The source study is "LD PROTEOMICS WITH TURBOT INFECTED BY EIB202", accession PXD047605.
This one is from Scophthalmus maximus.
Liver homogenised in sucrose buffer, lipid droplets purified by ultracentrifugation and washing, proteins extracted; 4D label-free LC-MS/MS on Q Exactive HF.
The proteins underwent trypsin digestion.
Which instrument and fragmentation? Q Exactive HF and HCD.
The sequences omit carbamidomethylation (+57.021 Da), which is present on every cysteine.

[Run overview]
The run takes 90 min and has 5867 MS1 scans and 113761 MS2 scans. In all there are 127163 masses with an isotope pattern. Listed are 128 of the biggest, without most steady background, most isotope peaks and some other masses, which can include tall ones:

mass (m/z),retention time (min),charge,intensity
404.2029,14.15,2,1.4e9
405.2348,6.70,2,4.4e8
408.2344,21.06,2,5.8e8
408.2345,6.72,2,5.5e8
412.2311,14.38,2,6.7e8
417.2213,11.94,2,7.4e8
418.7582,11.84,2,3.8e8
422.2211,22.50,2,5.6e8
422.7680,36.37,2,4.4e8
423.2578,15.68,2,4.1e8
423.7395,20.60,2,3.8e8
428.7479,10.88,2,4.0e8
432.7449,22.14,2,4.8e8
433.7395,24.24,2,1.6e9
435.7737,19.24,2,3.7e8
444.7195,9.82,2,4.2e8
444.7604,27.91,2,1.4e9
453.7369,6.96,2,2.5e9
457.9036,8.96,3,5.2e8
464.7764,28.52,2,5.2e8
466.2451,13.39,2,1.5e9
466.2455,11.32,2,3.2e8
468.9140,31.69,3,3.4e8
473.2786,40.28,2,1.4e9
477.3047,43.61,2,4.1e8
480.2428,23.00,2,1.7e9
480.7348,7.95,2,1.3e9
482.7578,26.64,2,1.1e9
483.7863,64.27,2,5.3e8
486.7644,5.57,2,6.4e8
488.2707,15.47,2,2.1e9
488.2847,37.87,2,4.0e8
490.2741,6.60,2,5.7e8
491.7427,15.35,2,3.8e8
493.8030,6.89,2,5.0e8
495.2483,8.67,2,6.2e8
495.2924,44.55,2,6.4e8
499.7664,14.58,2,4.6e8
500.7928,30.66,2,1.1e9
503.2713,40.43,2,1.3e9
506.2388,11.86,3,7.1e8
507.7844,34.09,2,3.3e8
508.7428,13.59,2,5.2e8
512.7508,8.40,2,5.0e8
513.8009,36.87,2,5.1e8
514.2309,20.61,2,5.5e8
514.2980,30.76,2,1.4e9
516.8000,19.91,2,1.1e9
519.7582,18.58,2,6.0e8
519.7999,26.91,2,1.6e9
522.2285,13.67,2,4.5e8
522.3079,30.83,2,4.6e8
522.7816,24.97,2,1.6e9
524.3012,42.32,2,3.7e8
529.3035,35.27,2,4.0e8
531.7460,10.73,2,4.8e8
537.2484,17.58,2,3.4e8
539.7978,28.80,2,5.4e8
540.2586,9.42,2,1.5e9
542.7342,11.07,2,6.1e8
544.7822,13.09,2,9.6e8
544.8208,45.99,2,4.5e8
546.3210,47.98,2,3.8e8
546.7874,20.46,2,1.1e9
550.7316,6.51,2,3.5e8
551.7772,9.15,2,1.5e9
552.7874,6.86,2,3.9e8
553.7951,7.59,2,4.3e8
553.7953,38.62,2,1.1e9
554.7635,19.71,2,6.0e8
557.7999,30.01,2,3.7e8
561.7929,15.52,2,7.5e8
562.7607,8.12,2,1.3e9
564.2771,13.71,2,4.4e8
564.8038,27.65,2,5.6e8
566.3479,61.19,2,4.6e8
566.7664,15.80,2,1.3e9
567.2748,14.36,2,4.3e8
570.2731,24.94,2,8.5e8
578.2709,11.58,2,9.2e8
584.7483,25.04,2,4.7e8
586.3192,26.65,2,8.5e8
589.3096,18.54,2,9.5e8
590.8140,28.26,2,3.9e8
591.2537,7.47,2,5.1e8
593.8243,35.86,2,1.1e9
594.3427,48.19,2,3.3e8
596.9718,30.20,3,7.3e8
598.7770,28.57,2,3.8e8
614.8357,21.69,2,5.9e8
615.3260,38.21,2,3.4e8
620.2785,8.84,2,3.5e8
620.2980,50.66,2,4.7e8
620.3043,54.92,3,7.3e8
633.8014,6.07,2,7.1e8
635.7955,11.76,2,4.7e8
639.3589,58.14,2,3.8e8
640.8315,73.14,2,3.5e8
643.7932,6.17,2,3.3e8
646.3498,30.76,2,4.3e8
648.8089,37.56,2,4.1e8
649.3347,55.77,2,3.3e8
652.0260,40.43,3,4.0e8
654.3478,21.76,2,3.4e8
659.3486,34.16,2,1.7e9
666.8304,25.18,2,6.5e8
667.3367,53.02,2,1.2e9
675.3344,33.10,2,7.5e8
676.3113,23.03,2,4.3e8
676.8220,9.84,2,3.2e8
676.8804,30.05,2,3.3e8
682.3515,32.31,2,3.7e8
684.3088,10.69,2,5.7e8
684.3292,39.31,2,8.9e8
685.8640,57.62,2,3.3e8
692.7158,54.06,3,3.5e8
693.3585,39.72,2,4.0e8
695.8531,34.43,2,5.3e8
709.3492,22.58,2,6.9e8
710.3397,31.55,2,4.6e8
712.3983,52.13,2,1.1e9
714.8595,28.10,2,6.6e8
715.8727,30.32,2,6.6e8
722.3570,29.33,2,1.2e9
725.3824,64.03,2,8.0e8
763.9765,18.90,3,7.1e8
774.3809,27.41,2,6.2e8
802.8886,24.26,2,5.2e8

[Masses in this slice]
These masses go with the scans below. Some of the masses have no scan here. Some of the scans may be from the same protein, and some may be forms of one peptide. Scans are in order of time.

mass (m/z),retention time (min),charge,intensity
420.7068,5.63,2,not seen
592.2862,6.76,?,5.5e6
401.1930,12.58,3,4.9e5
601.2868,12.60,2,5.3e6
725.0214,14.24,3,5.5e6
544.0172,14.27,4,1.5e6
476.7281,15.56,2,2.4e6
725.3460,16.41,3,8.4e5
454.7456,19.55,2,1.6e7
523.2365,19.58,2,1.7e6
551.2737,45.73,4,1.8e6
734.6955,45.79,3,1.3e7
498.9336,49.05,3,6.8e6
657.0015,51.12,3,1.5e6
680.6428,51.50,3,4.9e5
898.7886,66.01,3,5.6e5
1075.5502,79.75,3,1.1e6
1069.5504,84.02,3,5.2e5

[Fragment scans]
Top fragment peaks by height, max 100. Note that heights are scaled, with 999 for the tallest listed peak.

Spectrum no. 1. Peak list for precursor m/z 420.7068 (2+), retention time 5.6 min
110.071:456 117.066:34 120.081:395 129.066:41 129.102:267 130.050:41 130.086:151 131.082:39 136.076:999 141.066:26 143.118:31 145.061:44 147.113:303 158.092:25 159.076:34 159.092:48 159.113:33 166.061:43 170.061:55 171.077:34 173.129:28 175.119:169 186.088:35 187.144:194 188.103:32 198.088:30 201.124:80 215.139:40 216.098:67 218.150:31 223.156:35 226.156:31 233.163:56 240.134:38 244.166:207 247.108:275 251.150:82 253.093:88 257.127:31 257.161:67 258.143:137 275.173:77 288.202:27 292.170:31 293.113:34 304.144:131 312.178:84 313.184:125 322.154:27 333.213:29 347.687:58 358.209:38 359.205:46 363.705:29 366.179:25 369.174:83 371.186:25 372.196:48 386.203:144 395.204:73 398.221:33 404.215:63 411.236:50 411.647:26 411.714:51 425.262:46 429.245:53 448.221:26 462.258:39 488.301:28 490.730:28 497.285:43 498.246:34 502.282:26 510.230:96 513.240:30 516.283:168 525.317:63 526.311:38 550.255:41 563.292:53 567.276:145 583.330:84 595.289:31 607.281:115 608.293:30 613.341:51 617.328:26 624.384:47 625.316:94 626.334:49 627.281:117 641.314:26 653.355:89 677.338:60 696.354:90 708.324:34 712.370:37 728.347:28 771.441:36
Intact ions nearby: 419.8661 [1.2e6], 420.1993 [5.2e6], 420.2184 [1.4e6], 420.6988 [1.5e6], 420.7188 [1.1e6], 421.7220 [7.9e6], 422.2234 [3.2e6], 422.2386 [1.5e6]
Top hit: GSAYESVK 0.65
Peak identities:
  117.066 a2
  129.102 y1-H2O
  130.086 y1-NH3
  136.076 immonium Y
  145.061 b2
  147.113 y1
  188.103 a3
  198.088 b3-H2O
  216.098 b3
  333.213 y3
  462.258 y4
  608.293 y5-NH3
  625.316 y5
  696.354 y6
Likely co-fragmented peptide: FIHDQTSANPK/3 at m/z 419.88, with y2 244.166, y3 358.209, b3 398.221, y4 429.245, y6 617.328

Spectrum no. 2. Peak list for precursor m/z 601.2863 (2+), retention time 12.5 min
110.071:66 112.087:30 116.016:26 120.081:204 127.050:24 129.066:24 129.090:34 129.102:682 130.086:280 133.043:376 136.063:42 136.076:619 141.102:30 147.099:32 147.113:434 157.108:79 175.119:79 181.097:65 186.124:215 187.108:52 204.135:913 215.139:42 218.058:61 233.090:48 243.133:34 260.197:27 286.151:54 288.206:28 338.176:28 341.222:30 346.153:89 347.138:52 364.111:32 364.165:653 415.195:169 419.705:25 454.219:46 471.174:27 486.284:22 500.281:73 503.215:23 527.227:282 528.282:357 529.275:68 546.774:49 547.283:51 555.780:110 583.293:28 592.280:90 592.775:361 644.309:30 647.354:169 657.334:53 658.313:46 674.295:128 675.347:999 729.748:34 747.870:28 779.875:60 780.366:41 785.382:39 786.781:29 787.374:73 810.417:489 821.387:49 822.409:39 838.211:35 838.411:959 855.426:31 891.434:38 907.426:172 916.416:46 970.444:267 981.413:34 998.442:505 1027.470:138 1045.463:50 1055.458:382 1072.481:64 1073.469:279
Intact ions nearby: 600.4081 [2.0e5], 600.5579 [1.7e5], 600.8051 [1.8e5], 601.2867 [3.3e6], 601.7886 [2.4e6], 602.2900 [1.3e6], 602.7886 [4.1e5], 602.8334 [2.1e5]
Top hit: REEIFYCGK 0.99
Peak identities:
  112.087 immonium R-NH3
  120.081 immonium F
  129.102 y1-H2O
  130.086 y1-NH3
  133.043 immonium C(cam)
  136.076 immonium Y
  147.113 y1
  186.124 y2-H2O
  187.108 y2-NH3
  204.135 y2
  215.139 int(EI-CO)
  218.058 int(CG)
  243.133 int(EI)
  286.151 b2
  338.176 b5 2+
  346.153 y3-H2O
  347.138 y3-NH3
  364.165 y3
  415.195 b3
  419.705 b6 2+
  500.281 a4
  527.227 y4
  528.282 b4
  592.280 parent-H2O 2+
  592.775 parent-NH3 2+
  647.354 a5
  657.334 b5-H2O
  658.313 b5-NH3
  674.295 y5
  675.347 b5
  787.374 y6
  810.417 a6
  821.387 b6-NH3
  838.411 b6
  916.416 y7
  970.444 a7
  981.413 b7-NH3
  998.442 b7
  1027.470 a8
  1045.463 y8
  1055.458 b8

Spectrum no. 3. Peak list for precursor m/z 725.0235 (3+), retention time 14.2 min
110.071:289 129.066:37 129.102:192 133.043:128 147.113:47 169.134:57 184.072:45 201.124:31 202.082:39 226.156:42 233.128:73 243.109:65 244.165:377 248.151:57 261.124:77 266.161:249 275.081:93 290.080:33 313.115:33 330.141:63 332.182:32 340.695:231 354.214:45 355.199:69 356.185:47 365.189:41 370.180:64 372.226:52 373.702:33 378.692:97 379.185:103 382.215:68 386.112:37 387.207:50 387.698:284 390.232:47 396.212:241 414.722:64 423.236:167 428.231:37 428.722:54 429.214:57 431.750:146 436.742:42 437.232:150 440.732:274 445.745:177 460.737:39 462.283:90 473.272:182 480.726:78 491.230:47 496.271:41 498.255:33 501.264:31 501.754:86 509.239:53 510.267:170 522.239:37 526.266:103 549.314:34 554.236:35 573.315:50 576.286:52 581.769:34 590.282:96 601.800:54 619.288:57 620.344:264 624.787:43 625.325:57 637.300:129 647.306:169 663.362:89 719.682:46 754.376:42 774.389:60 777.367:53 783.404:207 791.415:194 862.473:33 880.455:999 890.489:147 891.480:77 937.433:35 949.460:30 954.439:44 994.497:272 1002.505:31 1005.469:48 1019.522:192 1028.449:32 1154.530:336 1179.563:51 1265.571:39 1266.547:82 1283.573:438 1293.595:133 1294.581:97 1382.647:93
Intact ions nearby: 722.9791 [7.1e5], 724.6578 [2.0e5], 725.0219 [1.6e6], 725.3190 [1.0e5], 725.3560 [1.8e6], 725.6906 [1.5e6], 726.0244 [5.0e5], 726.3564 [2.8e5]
Top hit: HKPVSNQVECNPYFTQPK 0.99
Peak identities:
  110.071 immonium H
  129.102 y1-H2O
  133.043 immonium C(cam)
  147.113 y1
  184.072 int(SN-H2O)
  202.082 int(SN)
  226.156 y2-H2O
  233.128 int(PY-CO)
  243.109 int(NQ)
  244.165 y2
  248.151 b2-H2O
  261.124 int(PY)
  266.161 b2
  275.081 int(CN)
  290.080 int(EC)
  330.141 int(SNQ)
  332.182 b6 2+
  354.214 y3-H2O
  355.199 y3-NH3
  372.226 y3
  387.207 b7-H2O 2+
  387.698 b7-NH3 2+
  396.212 b7 2+
  436.742 b8-H2O 2+
  437.232 b8-NH3 2+
  440.732 y7 2+
  445.745 b8 2+
  462.283 b4
  473.272 y4
  501.264 b9-H2O 2+
  501.754 b9-NH3 2+
  509.239 int(PYFT)
  510.267 b9 2+
  522.239 int(NPYF)
  549.314 b5
  581.769 b10-NH3 2+
  590.282 b10 2+
  620.344 y5
  637.300 int(PYFTQ)
  647.306 b11 2+
  663.362 b6
  774.389 b7-NH3
  777.367 b13 2+
  783.404 y6
  791.415 b7
  880.455 y7
  890.489 b8
  994.497 y8
  1002.505 b9-NH3
  1005.469 b17-NH3 2+
  1019.522 b9
  1154.530 y9
  1179.563 b10
  1265.571 y10-H2O
  1266.547 y10-NH3
  1283.573 y10
  1293.595 b11
  1382.647 y11

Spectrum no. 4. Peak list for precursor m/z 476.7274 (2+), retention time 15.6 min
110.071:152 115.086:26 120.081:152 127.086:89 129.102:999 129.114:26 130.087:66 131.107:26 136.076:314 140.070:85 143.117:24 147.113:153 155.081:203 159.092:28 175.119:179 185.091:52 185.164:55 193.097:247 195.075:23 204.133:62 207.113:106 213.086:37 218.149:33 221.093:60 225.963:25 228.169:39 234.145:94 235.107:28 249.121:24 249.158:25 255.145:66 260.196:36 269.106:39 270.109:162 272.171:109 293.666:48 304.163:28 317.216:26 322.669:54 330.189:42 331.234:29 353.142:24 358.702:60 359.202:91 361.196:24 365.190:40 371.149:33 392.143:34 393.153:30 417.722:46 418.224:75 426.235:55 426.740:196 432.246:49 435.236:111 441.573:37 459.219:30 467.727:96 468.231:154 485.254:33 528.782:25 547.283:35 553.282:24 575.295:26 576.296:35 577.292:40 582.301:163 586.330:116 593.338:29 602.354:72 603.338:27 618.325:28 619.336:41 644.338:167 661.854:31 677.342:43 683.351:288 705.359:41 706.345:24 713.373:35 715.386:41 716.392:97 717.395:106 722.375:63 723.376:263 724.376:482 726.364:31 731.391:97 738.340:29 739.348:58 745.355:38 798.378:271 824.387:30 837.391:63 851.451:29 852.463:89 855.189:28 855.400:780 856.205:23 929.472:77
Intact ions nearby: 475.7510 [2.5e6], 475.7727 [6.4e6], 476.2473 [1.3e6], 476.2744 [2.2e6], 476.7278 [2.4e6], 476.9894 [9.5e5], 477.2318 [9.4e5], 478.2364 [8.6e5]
Top hit: PGDTFYPR 0.99
Peak identities:
  120.081 immonium F
  127.086 a2
  129.114 immonium R
  136.076 immonium Y
  155.081 b2
  175.119 y1
  255.145 y2-NH3
  270.109 b3
  272.171 y2
  353.142 b4-H2O
  435.236 y3
  467.727 parent-H2O 2+
  582.301 y4
  683.351 y5
  798.378 y6
  837.391 y7-H2O
  855.400 y7

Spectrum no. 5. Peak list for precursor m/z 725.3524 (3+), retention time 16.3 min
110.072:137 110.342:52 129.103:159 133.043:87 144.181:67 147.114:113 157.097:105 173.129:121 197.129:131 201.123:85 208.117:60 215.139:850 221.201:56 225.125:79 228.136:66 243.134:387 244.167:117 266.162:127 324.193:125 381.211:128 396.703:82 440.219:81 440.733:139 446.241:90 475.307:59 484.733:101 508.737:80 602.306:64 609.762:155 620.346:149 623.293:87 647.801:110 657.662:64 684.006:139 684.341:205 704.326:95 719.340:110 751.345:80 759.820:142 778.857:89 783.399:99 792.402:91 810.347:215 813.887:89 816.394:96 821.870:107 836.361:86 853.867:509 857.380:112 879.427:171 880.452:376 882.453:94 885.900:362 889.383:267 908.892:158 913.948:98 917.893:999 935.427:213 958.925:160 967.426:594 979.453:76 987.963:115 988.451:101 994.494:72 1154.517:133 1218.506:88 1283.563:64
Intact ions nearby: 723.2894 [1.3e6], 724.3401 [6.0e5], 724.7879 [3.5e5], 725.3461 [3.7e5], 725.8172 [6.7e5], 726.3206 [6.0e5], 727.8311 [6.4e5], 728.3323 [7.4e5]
Compared with scan 3, this peptide measures about 0.99 Da heavier. The peaks in common include that scan's y2, y5, y6, y7, y7 2+, y8, y9 and y10. Moved by the same mass, divided by the ion's charge: that scan's b7 to 792.402, b7 2+ to 396.703, b8 2+ to 446.241, b11 2+ to 647.801.
Top hit: HKPVSN(+0.98)QVECNPYFTQPK 0.85; HKPVSNQ(+0.98)VECNPYFTQPK 0.10
Same sequence; the site is what is uncertain.
Peak identities, assuming the first:
  110.072 immonium H
  129.103 y1-H2O
  133.043 immonium C(cam)
  147.114 y1
  228.136 y4-H2O 2+
  244.167 y2
  266.162 b2
  396.703 b7 2+
  440.733 y7 2+
  446.241 b8 2+
  620.346 y5
  647.801 b11 2+
  719.340 parent-H2O 3+
  783.399 y6
  792.402 b7
  880.452 y7
  994.494 y8
  1154.517 y9
  1283.563 y10

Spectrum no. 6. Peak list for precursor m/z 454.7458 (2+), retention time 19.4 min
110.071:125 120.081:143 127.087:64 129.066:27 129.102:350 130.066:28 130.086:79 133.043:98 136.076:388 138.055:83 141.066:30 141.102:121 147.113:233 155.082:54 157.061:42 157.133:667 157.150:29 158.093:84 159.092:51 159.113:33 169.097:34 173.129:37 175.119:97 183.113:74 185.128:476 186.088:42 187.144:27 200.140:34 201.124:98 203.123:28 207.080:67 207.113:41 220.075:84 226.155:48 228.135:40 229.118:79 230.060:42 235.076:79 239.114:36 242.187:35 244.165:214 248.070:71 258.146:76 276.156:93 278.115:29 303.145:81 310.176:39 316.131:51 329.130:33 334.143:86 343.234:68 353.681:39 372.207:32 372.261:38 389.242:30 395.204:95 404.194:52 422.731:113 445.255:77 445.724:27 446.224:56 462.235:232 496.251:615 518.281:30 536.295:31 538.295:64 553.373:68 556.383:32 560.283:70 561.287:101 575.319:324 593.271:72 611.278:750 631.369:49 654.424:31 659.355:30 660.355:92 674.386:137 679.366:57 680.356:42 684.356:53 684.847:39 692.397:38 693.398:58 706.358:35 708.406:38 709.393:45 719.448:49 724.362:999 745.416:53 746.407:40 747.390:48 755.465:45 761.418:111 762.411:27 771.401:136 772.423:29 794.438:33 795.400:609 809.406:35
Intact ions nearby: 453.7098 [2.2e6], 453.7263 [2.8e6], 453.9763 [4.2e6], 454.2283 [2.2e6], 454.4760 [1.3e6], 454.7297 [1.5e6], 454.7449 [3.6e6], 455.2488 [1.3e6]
Top hit: LAIDTGYR 0.99
Peak identities:
  136.076 immonium Y
  157.133 a2
  158.093 y1-NH3
  175.119 y1
  185.128 b2
  201.124 int(ID-CO)
  229.118 int(ID)
  353.681 y6-H2O 2+
  395.204 y3
  496.251 y4
  593.271 y5-H2O
  611.278 y5
  706.358 y6-H2O
  724.362 y6
  795.400 y7

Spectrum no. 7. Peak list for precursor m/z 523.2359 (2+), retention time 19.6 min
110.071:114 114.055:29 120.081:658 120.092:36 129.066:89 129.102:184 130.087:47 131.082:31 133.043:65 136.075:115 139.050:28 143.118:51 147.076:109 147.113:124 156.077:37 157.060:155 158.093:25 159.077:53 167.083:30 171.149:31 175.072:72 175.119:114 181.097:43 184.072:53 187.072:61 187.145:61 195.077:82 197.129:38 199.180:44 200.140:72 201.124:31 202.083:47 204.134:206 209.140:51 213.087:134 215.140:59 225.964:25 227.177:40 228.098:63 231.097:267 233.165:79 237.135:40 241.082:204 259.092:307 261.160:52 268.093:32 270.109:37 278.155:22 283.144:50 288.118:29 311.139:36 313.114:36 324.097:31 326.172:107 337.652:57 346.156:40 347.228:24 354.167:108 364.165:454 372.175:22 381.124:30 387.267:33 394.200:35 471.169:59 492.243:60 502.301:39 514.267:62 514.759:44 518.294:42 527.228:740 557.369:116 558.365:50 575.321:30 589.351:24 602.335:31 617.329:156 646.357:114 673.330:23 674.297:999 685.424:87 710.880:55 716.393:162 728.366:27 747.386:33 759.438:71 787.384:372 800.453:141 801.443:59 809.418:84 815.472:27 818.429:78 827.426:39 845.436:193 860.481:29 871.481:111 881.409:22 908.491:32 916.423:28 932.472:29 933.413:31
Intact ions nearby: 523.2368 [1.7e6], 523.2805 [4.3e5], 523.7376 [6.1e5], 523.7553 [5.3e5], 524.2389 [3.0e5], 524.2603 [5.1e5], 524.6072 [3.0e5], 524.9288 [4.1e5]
Compared with scan 2, this peptide measures about 156.10 Da lighter. The peaks in common include that scan's y1, y2, y3, y4, y5, y6 and y7. Moved by the same mass: that scan's b3 to 259.092 (b2 here), b4 to 372.175 (b3 here).
Top hit: EEIFYCGK 0.99
Peak identities:
  120.081 immonium F
  129.102 y1-H2O
  130.087 y1-NH3
  133.043 immonium C(cam)
  136.075 immonium Y
  147.113 y1
  204.134 y2
  231.097 a2
  233.165 int(IF-CO)
  241.082 b2-H2O
  259.092 b2
  261.160 int(IF)
  283.144 int(FY-CO)
  311.139 int(FY)
  337.652 y5 2+
  346.156 y3-H2O
  354.167 b3-H2O
  364.165 y3
  372.175 b3
  381.124 int(YCG)
  471.169 int(FYC)
  527.228 y4
  674.297 y5
  787.384 y6
  916.423 y7

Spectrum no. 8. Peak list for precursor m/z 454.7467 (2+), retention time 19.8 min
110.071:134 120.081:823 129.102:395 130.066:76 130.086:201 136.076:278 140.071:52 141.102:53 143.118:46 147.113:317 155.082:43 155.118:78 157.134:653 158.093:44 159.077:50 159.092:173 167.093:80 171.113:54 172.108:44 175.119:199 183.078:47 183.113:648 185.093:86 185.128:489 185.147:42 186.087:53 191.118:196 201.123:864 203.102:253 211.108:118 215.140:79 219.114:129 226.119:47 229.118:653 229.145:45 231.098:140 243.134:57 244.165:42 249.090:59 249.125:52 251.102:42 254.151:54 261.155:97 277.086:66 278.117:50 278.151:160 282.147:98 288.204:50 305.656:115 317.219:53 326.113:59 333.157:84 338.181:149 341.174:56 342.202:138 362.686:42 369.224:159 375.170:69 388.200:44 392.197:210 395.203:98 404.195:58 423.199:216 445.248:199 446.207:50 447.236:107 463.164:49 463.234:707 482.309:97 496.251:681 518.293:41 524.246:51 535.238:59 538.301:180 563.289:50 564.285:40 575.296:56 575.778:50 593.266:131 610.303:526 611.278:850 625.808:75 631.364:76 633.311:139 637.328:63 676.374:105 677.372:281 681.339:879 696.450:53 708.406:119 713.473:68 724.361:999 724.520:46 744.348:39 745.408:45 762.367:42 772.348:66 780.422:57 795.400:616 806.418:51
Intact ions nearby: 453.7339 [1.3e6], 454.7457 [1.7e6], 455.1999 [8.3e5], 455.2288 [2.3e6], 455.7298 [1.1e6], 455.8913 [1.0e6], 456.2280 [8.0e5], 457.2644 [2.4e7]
Same precursor as scan 6 and at about the same time. The peaks in common include that scan's b2, y1, y3, y4, y5, y6 and y7.
Top hit: LAIDTGYR 0.99
Peak identities:
  136.076 immonium Y
  157.134 a2
  158.093 y1-NH3
  175.119 y1
  185.128 b2
  338.181 y2
  362.686 y6 2+
  395.203 y3
  496.251 y4
  593.266 y5-H2O
  611.278 y5
  724.361 y6
  795.400 y7
Likely co-fragmented peptide: EVAFANMK/2 at m/z 455.23, with y1 147.113, b2 229.118, y2 278.151, y3 392.197, y4 463.234, y5 610.303, y6 681.339

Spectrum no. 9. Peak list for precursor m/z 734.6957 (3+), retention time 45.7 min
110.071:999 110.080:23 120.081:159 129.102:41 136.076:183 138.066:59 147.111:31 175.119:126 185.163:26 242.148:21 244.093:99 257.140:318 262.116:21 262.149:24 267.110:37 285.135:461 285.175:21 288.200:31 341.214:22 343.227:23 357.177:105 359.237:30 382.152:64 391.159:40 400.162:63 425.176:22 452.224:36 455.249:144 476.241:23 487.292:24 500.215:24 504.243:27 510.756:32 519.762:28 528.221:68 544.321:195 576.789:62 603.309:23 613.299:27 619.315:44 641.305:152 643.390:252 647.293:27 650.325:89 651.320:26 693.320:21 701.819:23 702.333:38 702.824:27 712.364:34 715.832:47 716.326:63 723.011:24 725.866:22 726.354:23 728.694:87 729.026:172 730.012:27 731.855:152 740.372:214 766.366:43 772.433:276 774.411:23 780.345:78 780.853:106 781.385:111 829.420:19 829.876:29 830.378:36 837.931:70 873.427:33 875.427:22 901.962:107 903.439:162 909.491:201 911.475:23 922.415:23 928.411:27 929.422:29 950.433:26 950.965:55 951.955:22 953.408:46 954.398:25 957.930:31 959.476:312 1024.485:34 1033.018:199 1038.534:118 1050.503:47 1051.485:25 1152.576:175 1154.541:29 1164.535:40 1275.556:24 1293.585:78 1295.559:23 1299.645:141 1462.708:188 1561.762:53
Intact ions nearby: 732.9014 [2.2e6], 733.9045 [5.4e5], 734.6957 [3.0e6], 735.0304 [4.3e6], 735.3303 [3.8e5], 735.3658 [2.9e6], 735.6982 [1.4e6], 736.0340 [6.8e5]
Top hit: HFDGALVYFNEHEVGQAIR 0.99
Peak identities:
  110.071 immonium H
  120.081 immonium F
  136.076 immonium Y
  175.119 y1
  242.148 int(GAL)
  244.093 int(NE)
  257.140 a2
  267.110 int(EH)
  285.135 b2
  288.200 y2
  357.177 int(DGAL)
  359.237 y3
  382.152 b3-H2O
  391.159 int(FNE)
  400.162 b3
  452.224 b8 2+
  455.249 y8 2+
  487.292 y4
  510.756 y9-H2O 2+
  519.762 y9 2+
  528.221 b5
  544.321 y5
  576.789 y10 2+
  641.305 b6
  643.390 y6
  647.293 b11 2+
  650.325 y11 2+
  715.832 b12 2+
  728.694 parent-H2O 3+
  729.026 parent-NH3 3+
  731.855 y12 2+
  740.372 b7
  772.433 y7
  780.345 b13 2+
  780.853 b13 2+ isotope
  781.385 y13 2+
  829.420 y14-NH3 2+
  829.876 b14 2+
  830.378 b14 2+ isotope
  837.931 y14 2+
  901.962 y16 2+
  903.439 b8
  909.491 y8
  922.415 b16 2+
  950.965 y17-NH3 2+
  957.930 b17 2+
  959.476 y17 2+
  1024.485 y18-NH3 2+
  1033.018 y18 2+
  1038.534 y9
  1050.503 b9
  1152.576 y10
  1164.535 b10
  1275.556 b11-H2O
  1293.585 b11
  1299.645 y11
  1462.708 y12
  1561.762 y13

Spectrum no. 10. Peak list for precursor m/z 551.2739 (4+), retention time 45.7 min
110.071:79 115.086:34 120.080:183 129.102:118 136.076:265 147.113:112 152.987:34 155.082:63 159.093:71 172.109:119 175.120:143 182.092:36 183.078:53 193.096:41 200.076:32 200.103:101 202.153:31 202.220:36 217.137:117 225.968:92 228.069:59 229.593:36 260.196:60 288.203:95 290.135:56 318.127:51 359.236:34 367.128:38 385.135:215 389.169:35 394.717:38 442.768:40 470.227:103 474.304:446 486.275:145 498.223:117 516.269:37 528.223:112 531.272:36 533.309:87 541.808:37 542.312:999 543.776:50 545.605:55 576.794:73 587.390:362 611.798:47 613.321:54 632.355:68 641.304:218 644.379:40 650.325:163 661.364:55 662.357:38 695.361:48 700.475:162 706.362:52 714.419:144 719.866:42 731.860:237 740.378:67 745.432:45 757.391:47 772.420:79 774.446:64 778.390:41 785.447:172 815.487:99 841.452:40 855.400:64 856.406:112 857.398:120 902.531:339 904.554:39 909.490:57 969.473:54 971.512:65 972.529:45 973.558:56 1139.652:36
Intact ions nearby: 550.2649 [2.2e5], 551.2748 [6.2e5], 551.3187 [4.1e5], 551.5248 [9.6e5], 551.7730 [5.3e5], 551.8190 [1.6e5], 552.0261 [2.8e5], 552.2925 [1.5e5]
Same neutral mass as scan 9, in a different charge state and at about the same time. Recurring here: that scan's y1, y2, y3, y7, y8, y10 2+, y11 2+ and y12 2+.
Top hit: HFDGALVYFNEHEVGQAIR 0.99
Peak identities:
  110.071 immonium H
  120.080 immonium F
  136.076 immonium Y
  175.120 y1
  288.203 y2
  359.236 y3
  528.223 b5
  576.794 y10 2+
  641.304 b6
  650.325 y11 2+
  731.860 y12 2+
  740.378 b7
  772.420 y7
  909.490 y8
Likely co-fragmented peptide: QASDLISVLR/2 at m/z 551.32, with b2 200.103, y4 474.304, y5 587.390, y6 700.475, y8 902.531

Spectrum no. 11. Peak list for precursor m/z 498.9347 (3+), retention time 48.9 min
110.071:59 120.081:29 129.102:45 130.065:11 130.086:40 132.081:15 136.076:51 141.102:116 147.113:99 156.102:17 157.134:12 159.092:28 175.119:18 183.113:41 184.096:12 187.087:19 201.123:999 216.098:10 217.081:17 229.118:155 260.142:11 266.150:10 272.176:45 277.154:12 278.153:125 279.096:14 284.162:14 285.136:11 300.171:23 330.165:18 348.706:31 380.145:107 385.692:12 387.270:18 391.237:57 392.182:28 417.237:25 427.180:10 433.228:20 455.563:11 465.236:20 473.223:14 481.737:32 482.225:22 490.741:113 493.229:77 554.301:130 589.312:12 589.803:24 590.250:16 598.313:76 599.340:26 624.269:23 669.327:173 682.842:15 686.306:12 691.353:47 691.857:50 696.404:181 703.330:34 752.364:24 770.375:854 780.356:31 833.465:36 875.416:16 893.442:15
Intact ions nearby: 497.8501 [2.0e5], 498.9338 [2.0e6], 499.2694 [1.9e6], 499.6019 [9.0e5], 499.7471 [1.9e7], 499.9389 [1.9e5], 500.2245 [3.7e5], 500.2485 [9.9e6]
Top hit: LWNTFHPPDLVR 0.90
Peak identities:
  110.071 immonium H
  120.081 immonium F
  159.092 immonium W
  175.119 y1
  272.176 a2
  300.171 b2
  348.706 y6 2+
  387.270 y3
  417.237 y7 2+
  589.312 y10-H2O 2+
  589.803 y10-NH3 2+
  598.313 y10 2+
  682.842 y11-NH3 2+
  691.353 y11 2+
  691.857 y11 2+ isotope
  696.404 y6
  833.465 y7

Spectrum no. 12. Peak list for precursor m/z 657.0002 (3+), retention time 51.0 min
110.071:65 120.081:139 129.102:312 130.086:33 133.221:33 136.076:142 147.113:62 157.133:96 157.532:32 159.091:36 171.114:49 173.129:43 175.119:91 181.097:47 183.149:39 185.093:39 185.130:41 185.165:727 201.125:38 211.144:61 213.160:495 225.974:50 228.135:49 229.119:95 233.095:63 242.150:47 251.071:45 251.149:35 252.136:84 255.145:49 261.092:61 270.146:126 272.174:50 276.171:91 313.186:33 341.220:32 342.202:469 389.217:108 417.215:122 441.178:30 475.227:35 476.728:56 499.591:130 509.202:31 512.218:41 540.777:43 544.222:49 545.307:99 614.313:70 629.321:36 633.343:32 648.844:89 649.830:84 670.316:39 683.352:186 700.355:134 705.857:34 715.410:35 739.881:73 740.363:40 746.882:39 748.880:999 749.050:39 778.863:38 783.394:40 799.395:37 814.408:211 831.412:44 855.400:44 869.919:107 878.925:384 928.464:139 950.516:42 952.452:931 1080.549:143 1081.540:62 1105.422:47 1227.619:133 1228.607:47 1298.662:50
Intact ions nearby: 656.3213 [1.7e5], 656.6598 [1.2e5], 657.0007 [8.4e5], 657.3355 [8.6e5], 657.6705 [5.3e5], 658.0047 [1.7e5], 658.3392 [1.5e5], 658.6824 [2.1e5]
Against scan 4, the neutral mass is about 1016.54 Da heavier. Shared peaks include scan 4's y1, y2, y5 and y7.
Top hit: IVEMPTAFKPGDTFYPR 0.99
Peak identities:
  120.081 immonium F
  136.076 immonium Y
  175.119 y1
  185.165 a2
  201.125 int(VE-CO)
  213.160 b2
  229.119 int(VE)
  233.095 int(EM-CO)
  252.136 int(PTA-H2O)
  255.145 y2-NH3
  261.092 int(EM)
  270.146 int(PTA)
  272.174 y2
  276.171 int(FK)
  342.202 b3
  417.215 int(PTAF)
  476.728 y8 2+
  540.777 y9 2+
  545.307 int(PTAFK)
  614.313 y10 2+
  649.830 y11 2+
  683.352 y5
  700.355 y12 2+
  739.881 y13-H2O 2+
  740.363 y13-NH3 2+
  748.880 y13 2+
  814.408 y14 2+
  855.400 y7
  869.919 y15-H2O 2+
  878.925 y15 2+
  928.464 y16 2+
  952.452 y8
  1080.549 y9
  1227.619 y10
  1298.662 y11

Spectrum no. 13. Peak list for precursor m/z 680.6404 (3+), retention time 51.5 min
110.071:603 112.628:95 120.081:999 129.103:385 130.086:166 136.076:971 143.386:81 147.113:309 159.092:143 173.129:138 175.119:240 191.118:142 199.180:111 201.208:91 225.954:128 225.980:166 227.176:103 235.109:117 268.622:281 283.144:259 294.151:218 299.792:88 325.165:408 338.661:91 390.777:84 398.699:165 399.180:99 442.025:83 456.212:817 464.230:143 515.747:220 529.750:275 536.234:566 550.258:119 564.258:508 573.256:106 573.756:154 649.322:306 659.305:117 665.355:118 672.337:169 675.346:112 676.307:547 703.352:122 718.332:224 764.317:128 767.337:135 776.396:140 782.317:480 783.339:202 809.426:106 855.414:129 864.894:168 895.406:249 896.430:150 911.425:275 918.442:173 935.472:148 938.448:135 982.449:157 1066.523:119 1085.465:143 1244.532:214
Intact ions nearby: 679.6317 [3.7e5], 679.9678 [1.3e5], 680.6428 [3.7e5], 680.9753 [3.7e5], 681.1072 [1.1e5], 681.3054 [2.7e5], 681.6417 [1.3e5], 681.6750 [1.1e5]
Top hit: HNFHIFDFSLTEEEM(+15.99)K 0.90
Peak identities:
  110.071 immonium H
  120.081 immonium F
  129.103 y1-H2O
  130.086 y1-NH3
  147.113 y1
  235.109 int(FS)
  268.622 b4 2+
  294.151 y2
  325.165 b5 2+
  398.699 b6 2+
  399.180 b3
  456.212 b7 2+
  529.750 b8 2+
  536.234 b4
  564.258 b9-H2O 2+
  573.256 b9 2+
  649.322 b5
  718.332 y6-CH4SO
  764.317 y6-H2O
  782.317 y6
  864.894 b14-H2O 2+
  895.406 y7
  911.425 b7
  918.442 y8-CH4SO
  982.449 y8
  1244.532 y10

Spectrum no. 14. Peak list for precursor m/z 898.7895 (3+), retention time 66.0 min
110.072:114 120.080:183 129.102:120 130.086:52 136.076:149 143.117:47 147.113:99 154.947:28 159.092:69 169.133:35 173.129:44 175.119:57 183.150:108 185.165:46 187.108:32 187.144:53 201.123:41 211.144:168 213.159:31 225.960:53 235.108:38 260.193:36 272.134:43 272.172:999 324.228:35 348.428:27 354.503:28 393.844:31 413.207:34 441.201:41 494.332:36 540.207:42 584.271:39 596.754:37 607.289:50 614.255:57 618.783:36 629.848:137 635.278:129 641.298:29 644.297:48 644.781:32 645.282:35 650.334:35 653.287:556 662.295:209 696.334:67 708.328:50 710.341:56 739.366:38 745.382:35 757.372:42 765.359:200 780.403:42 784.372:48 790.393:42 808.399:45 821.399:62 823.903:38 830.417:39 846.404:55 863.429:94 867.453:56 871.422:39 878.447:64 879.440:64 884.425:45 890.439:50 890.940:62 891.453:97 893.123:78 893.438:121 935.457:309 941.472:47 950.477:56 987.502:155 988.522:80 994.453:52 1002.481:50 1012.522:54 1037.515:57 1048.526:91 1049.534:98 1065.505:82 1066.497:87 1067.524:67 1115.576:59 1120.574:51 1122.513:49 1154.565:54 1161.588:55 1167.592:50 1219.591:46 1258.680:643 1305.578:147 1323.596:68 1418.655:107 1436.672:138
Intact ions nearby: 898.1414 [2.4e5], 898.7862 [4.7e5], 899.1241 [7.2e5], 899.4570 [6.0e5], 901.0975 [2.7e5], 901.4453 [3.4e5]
Top hit: AEDHSIPLSDGNSIPLIGLGTYGDPR 0.99
Peak identities:
  110.072 immonium H
  136.076 immonium Y
  173.129 int(SI-CO)
  175.119 y1
  183.150 int(IP-CO)
  201.123 int(SI)
  211.144 int(IP)
  272.172 y2
  324.228 int(IPL)
  413.207 int(PLSD)
  494.332 int(PLIGL)
  540.207 b5
  584.271 int(PLSDGN)
  607.289 y5
  618.783 b12 2+
  629.848 y12 2+
  635.278 b6-H2O
  653.287 b6
  662.295 b13 2+
  708.328 y6
  765.359 y7
  823.903 b16 2+
  863.429 b8
  878.447 y8
  893.123 parent-NH3 3+
  935.457 y9
  1012.522 y20-H2O 2+
  1048.526 y10
  1049.534 y10 isotope
  1065.505 b10
  1122.513 b11
  1154.565 b23 2+
  1258.680 y12
  1305.578 b13-H2O
  1323.596 b13
  1418.655 b14-H2O
  1436.672 b14

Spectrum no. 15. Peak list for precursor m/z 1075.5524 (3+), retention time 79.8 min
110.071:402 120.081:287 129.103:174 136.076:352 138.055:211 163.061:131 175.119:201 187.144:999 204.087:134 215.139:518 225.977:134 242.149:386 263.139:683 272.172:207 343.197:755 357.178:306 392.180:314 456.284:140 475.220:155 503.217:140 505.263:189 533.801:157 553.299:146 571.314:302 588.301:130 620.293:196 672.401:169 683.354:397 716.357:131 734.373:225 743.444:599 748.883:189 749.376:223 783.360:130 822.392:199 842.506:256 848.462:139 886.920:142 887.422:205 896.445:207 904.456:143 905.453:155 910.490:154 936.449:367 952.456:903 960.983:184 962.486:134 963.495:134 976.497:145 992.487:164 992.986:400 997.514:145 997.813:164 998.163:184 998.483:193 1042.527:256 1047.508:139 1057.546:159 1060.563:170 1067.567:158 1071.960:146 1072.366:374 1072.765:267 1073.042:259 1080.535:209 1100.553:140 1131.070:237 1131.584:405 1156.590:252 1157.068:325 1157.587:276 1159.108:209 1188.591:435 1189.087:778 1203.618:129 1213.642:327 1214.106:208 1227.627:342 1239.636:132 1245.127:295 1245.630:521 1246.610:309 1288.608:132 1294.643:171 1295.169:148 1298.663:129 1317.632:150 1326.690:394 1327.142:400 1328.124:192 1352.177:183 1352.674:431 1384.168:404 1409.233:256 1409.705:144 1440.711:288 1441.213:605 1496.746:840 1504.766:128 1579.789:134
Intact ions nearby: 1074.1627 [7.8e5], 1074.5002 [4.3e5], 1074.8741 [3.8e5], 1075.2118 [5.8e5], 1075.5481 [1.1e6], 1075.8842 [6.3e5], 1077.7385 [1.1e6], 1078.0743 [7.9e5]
Top hit: TLQLDYIDLYIVEM(+15.99)PTAFKPGDTFYPR at M+2 0.90
Peak identities:
  120.081 immonium F
  136.076 immonium Y
  175.119 y1
  187.144 a2
  215.139 b2
  272.172 y2
  343.197 b3
  357.178 int(QLD)
  392.180 int(LDY)
  456.284 b4
  505.263 int(LDYI)
  553.299 b5-H2O
  571.314 b5
  683.354 y5
  716.357 b6-H2O
  734.373 b6
  748.883 y13 2+
  822.392 y14 2+
  886.920 y15 2+
  887.422 y15 2+ isotope
  904.456 y16-CH4SO 2+
  936.449 y16 2+
  952.456 y8
  962.486 b8
  963.495 b8 isotope
  992.986 y17 2+
  1057.546 b9-H2O
  1080.535 y9
  1131.070 y19 2+
  1156.590 y20-CH4SO 2+
  1188.591 y20 2+
  1189.087 y20 2+ isotope
  1227.627 y10
  1245.127 y21 2+
  1245.630 y21 2+ isotope
  1298.663 y11
  1317.632 y22-H2O 2+
  1352.177 y23-CH4SO 2+
  1352.674 y23-CH4SO 2+ isotope
  1384.168 y23 2+
  1440.711 y24 2+
  1441.213 y24 2+ isotope
  1496.746 y13
  1504.766 y25 2+
  1579.789 y14-CH4SO

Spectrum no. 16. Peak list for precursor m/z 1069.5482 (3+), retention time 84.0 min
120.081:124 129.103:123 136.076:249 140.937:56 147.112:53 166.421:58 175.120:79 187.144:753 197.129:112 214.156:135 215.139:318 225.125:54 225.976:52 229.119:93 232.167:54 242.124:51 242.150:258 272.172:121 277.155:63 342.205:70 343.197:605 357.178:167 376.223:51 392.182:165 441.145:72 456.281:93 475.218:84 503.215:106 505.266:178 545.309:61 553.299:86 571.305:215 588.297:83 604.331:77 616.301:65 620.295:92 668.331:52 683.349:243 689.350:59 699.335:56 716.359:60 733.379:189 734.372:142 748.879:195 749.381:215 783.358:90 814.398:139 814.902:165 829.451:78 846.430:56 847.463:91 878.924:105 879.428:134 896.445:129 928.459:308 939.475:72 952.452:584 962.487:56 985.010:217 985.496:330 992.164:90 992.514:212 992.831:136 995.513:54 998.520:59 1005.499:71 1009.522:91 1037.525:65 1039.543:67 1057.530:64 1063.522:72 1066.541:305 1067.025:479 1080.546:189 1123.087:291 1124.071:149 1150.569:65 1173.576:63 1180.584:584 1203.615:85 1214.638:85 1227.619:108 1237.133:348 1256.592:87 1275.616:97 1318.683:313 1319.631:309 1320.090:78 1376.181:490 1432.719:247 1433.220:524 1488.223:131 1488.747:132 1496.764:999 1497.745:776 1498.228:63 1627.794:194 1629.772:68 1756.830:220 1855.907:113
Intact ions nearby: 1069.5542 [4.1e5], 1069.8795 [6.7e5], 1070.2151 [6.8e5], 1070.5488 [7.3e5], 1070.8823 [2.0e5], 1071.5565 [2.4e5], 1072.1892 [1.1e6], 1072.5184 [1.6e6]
Against scan 12, this peptide measures about 1237.64 Da heavier. The peaks in common include scan 12's y5, y8, y9, y10, y13 2+, y14 2+, y15 2+ and y16 2+.
Top hit: TLQLDYIDLYIVEMPTAFKPGDTFYPR 0.99
Peak identities:
  120.081 immonium F
  136.076 immonium Y
  175.120 y1
  187.144 a2
  197.129 b2-H2O
  214.156 int(LQ-CO)
  215.139 b2
  229.119 int(LD)
  242.150 int(LQ)
  272.172 y2
  277.155 int(YI)
  342.205 int(IDL)
  343.197 b3
  357.178 int(QLD)
  376.223 int(YIV)
  392.182 int(LDY)
  456.281 b4
  505.266 int(LDYI)
  545.309 int(PTAFK)
  553.299 b5-H2O
  571.305 b5
  683.349 y5
  716.359 b6-H2O
  734.372 b6
  748.879 y13 2+
  749.381 y13 2+ isotope
  814.398 y14 2+
  814.902 y14 2+ isotope
  829.451 b7-H2O
  847.463 b7
  878.924 y15 2+
  879.428 y15 2+ isotope
  928.459 y16 2+
  952.452 y8
  962.487 b8
  985.010 y17 2+
  1057.530 y18-H2O 2+
  1063.522 parent-H2O 3+
  1066.541 y18 2+
  1080.546 y9
  1123.087 y19 2+
  1180.584 y20 2+
  1227.619 y10
  1237.133 y21 2+
  1318.683 y22 2+
  1376.181 y23 2+
  1432.719 y24 2+
  1433.220 y24 2+ isotope
  1488.223 y25-NH3 2+
  1496.764 y13
  1627.794 y14
  1756.830 y15
  1855.907 y16

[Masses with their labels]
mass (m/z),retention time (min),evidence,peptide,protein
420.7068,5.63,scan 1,GSAYESVK (uncertain),"Aldo-keto reductase family 1 member D1 (Delta 4-3-ketosteroid-5-beta-reductase) isoform 2 (A0A2U9B1W2), if the peptide is right"
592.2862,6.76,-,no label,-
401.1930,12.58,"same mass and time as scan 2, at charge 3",REEIFYCGK,Aldo-keto reductase family 1 member D1 (Delta 4-3-ketosteroid-5-beta-reductase) isoform 2 (A0A2U9B1W2)
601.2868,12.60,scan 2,REEIFYCGK,Aldo-keto reductase family 1 member D1 (Delta 4-3-ketosteroid-5-beta-reductase) isoform 2 (A0A2U9B1W2)
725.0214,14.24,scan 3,HKPVSNQVECNPYFTQPK,Aldo-keto reductase family 1 member D1 (Delta 4-3-ketosteroid-5-beta-reductase) isoform 2 (A0A2U9B1W2)
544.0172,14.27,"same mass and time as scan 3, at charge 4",HKPVSNQVECNPYFTQPK,Aldo-keto reductase family 1 member D1 (Delta 4-3-ketosteroid-5-beta-reductase) isoform 2 (A0A2U9B1W2)
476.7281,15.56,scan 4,PGDTFYPR,Aldo-keto reductase family 1 member D1 (Delta 4-3-ketosteroid-5-beta-reductase) isoform 2 (A0A2U9B1W2)
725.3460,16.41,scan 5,HKPVSN(+0.98)QVECNPYFTQPK (site uncertain),Aldo-keto reductase family 1 member D1 (Delta 4-3-ketosteroid-5-beta-reductase) isoform 2 (A0A2U9B1W2)
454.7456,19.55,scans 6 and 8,LAIDTGYR,Aldo-keto reductase family 1 member D1 (Delta 4-3-ketosteroid-5-beta-reductase) isoform 2 (A0A2U9B1W2)
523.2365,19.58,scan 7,EEIFYCGK,Aldo-keto reductase family 1 member D1 (Delta 4-3-ketosteroid-5-beta-reductase) isoform 2 (A0A2U9B1W2)
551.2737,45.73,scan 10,HFDGALVYFNEHEVGQAIR,Aldo-keto reductase family 1 member D1 (Delta 4-3-ketosteroid-5-beta-reductase) isoform 2 (A0A2U9B1W2)
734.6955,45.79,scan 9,HFDGALVYFNEHEVGQAIR,Aldo-keto reductase family 1 member D1 (Delta 4-3-ketosteroid-5-beta-reductase) isoform 2 (A0A2U9B1W2)
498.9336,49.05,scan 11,LWNTFHPPDLVR,Aldo-keto reductase family 1 member D1 (Delta 4-3-ketosteroid-5-beta-reductase) isoform 2 (A0A2U9B1W2)
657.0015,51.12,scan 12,IVEMPTAFKPGDTFYPR,Aldo-keto reductase family 1 member D1 (Delta 4-3-ketosteroid-5-beta-reductase) isoform 2 (A0A2U9B1W2)
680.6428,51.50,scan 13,HNFHIFDFSLTEEEM(+15.99)K,a variant or close relative of Aldo-keto reductase family 1 member D1 (Delta 4-3-ketosteroid-5-beta-reductase) isoform 2 (A0A2U9B1W2)
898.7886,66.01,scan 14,AEDHSIPLSDGNSIPLIGLGTYGDPR,Aldo-keto reductase family 1 member D1 (Delta 4-3-ketosteroid-5-beta-reductase) isoform 2 (A0A2U9B1W2)
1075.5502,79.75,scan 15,TLQLDYIDLYIVEM(+15.99)PTAFKPGDTFYPR at M+2,Aldo-keto reductase family 1 member D1 (Delta 4-3-ketosteroid-5-beta-reductase) isoform 2 (A0A2U9B1W2)
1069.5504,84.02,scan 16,TLQLDYIDLYIVEMPTAFKPGDTFYPR,Aldo-keto reductase family 1 member D1 (Delta 4-3-ketosteroid-5-beta-reductase) isoform 2 (A0A2U9B1W2)

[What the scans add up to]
- Scans 2, 3, 4, 5, 6, 7, 8, 9, 10, 11, 12, 13, 14, 15 and 16: 11 peptides of Aldo-keto reductase family 1 member D1 (Delta 4-3-ketosteroid-5-beta-reductase) isoform 2 (F2P81_018685, A0A2U9B1W2) or of its close relatives. Scan 1 may belong here too.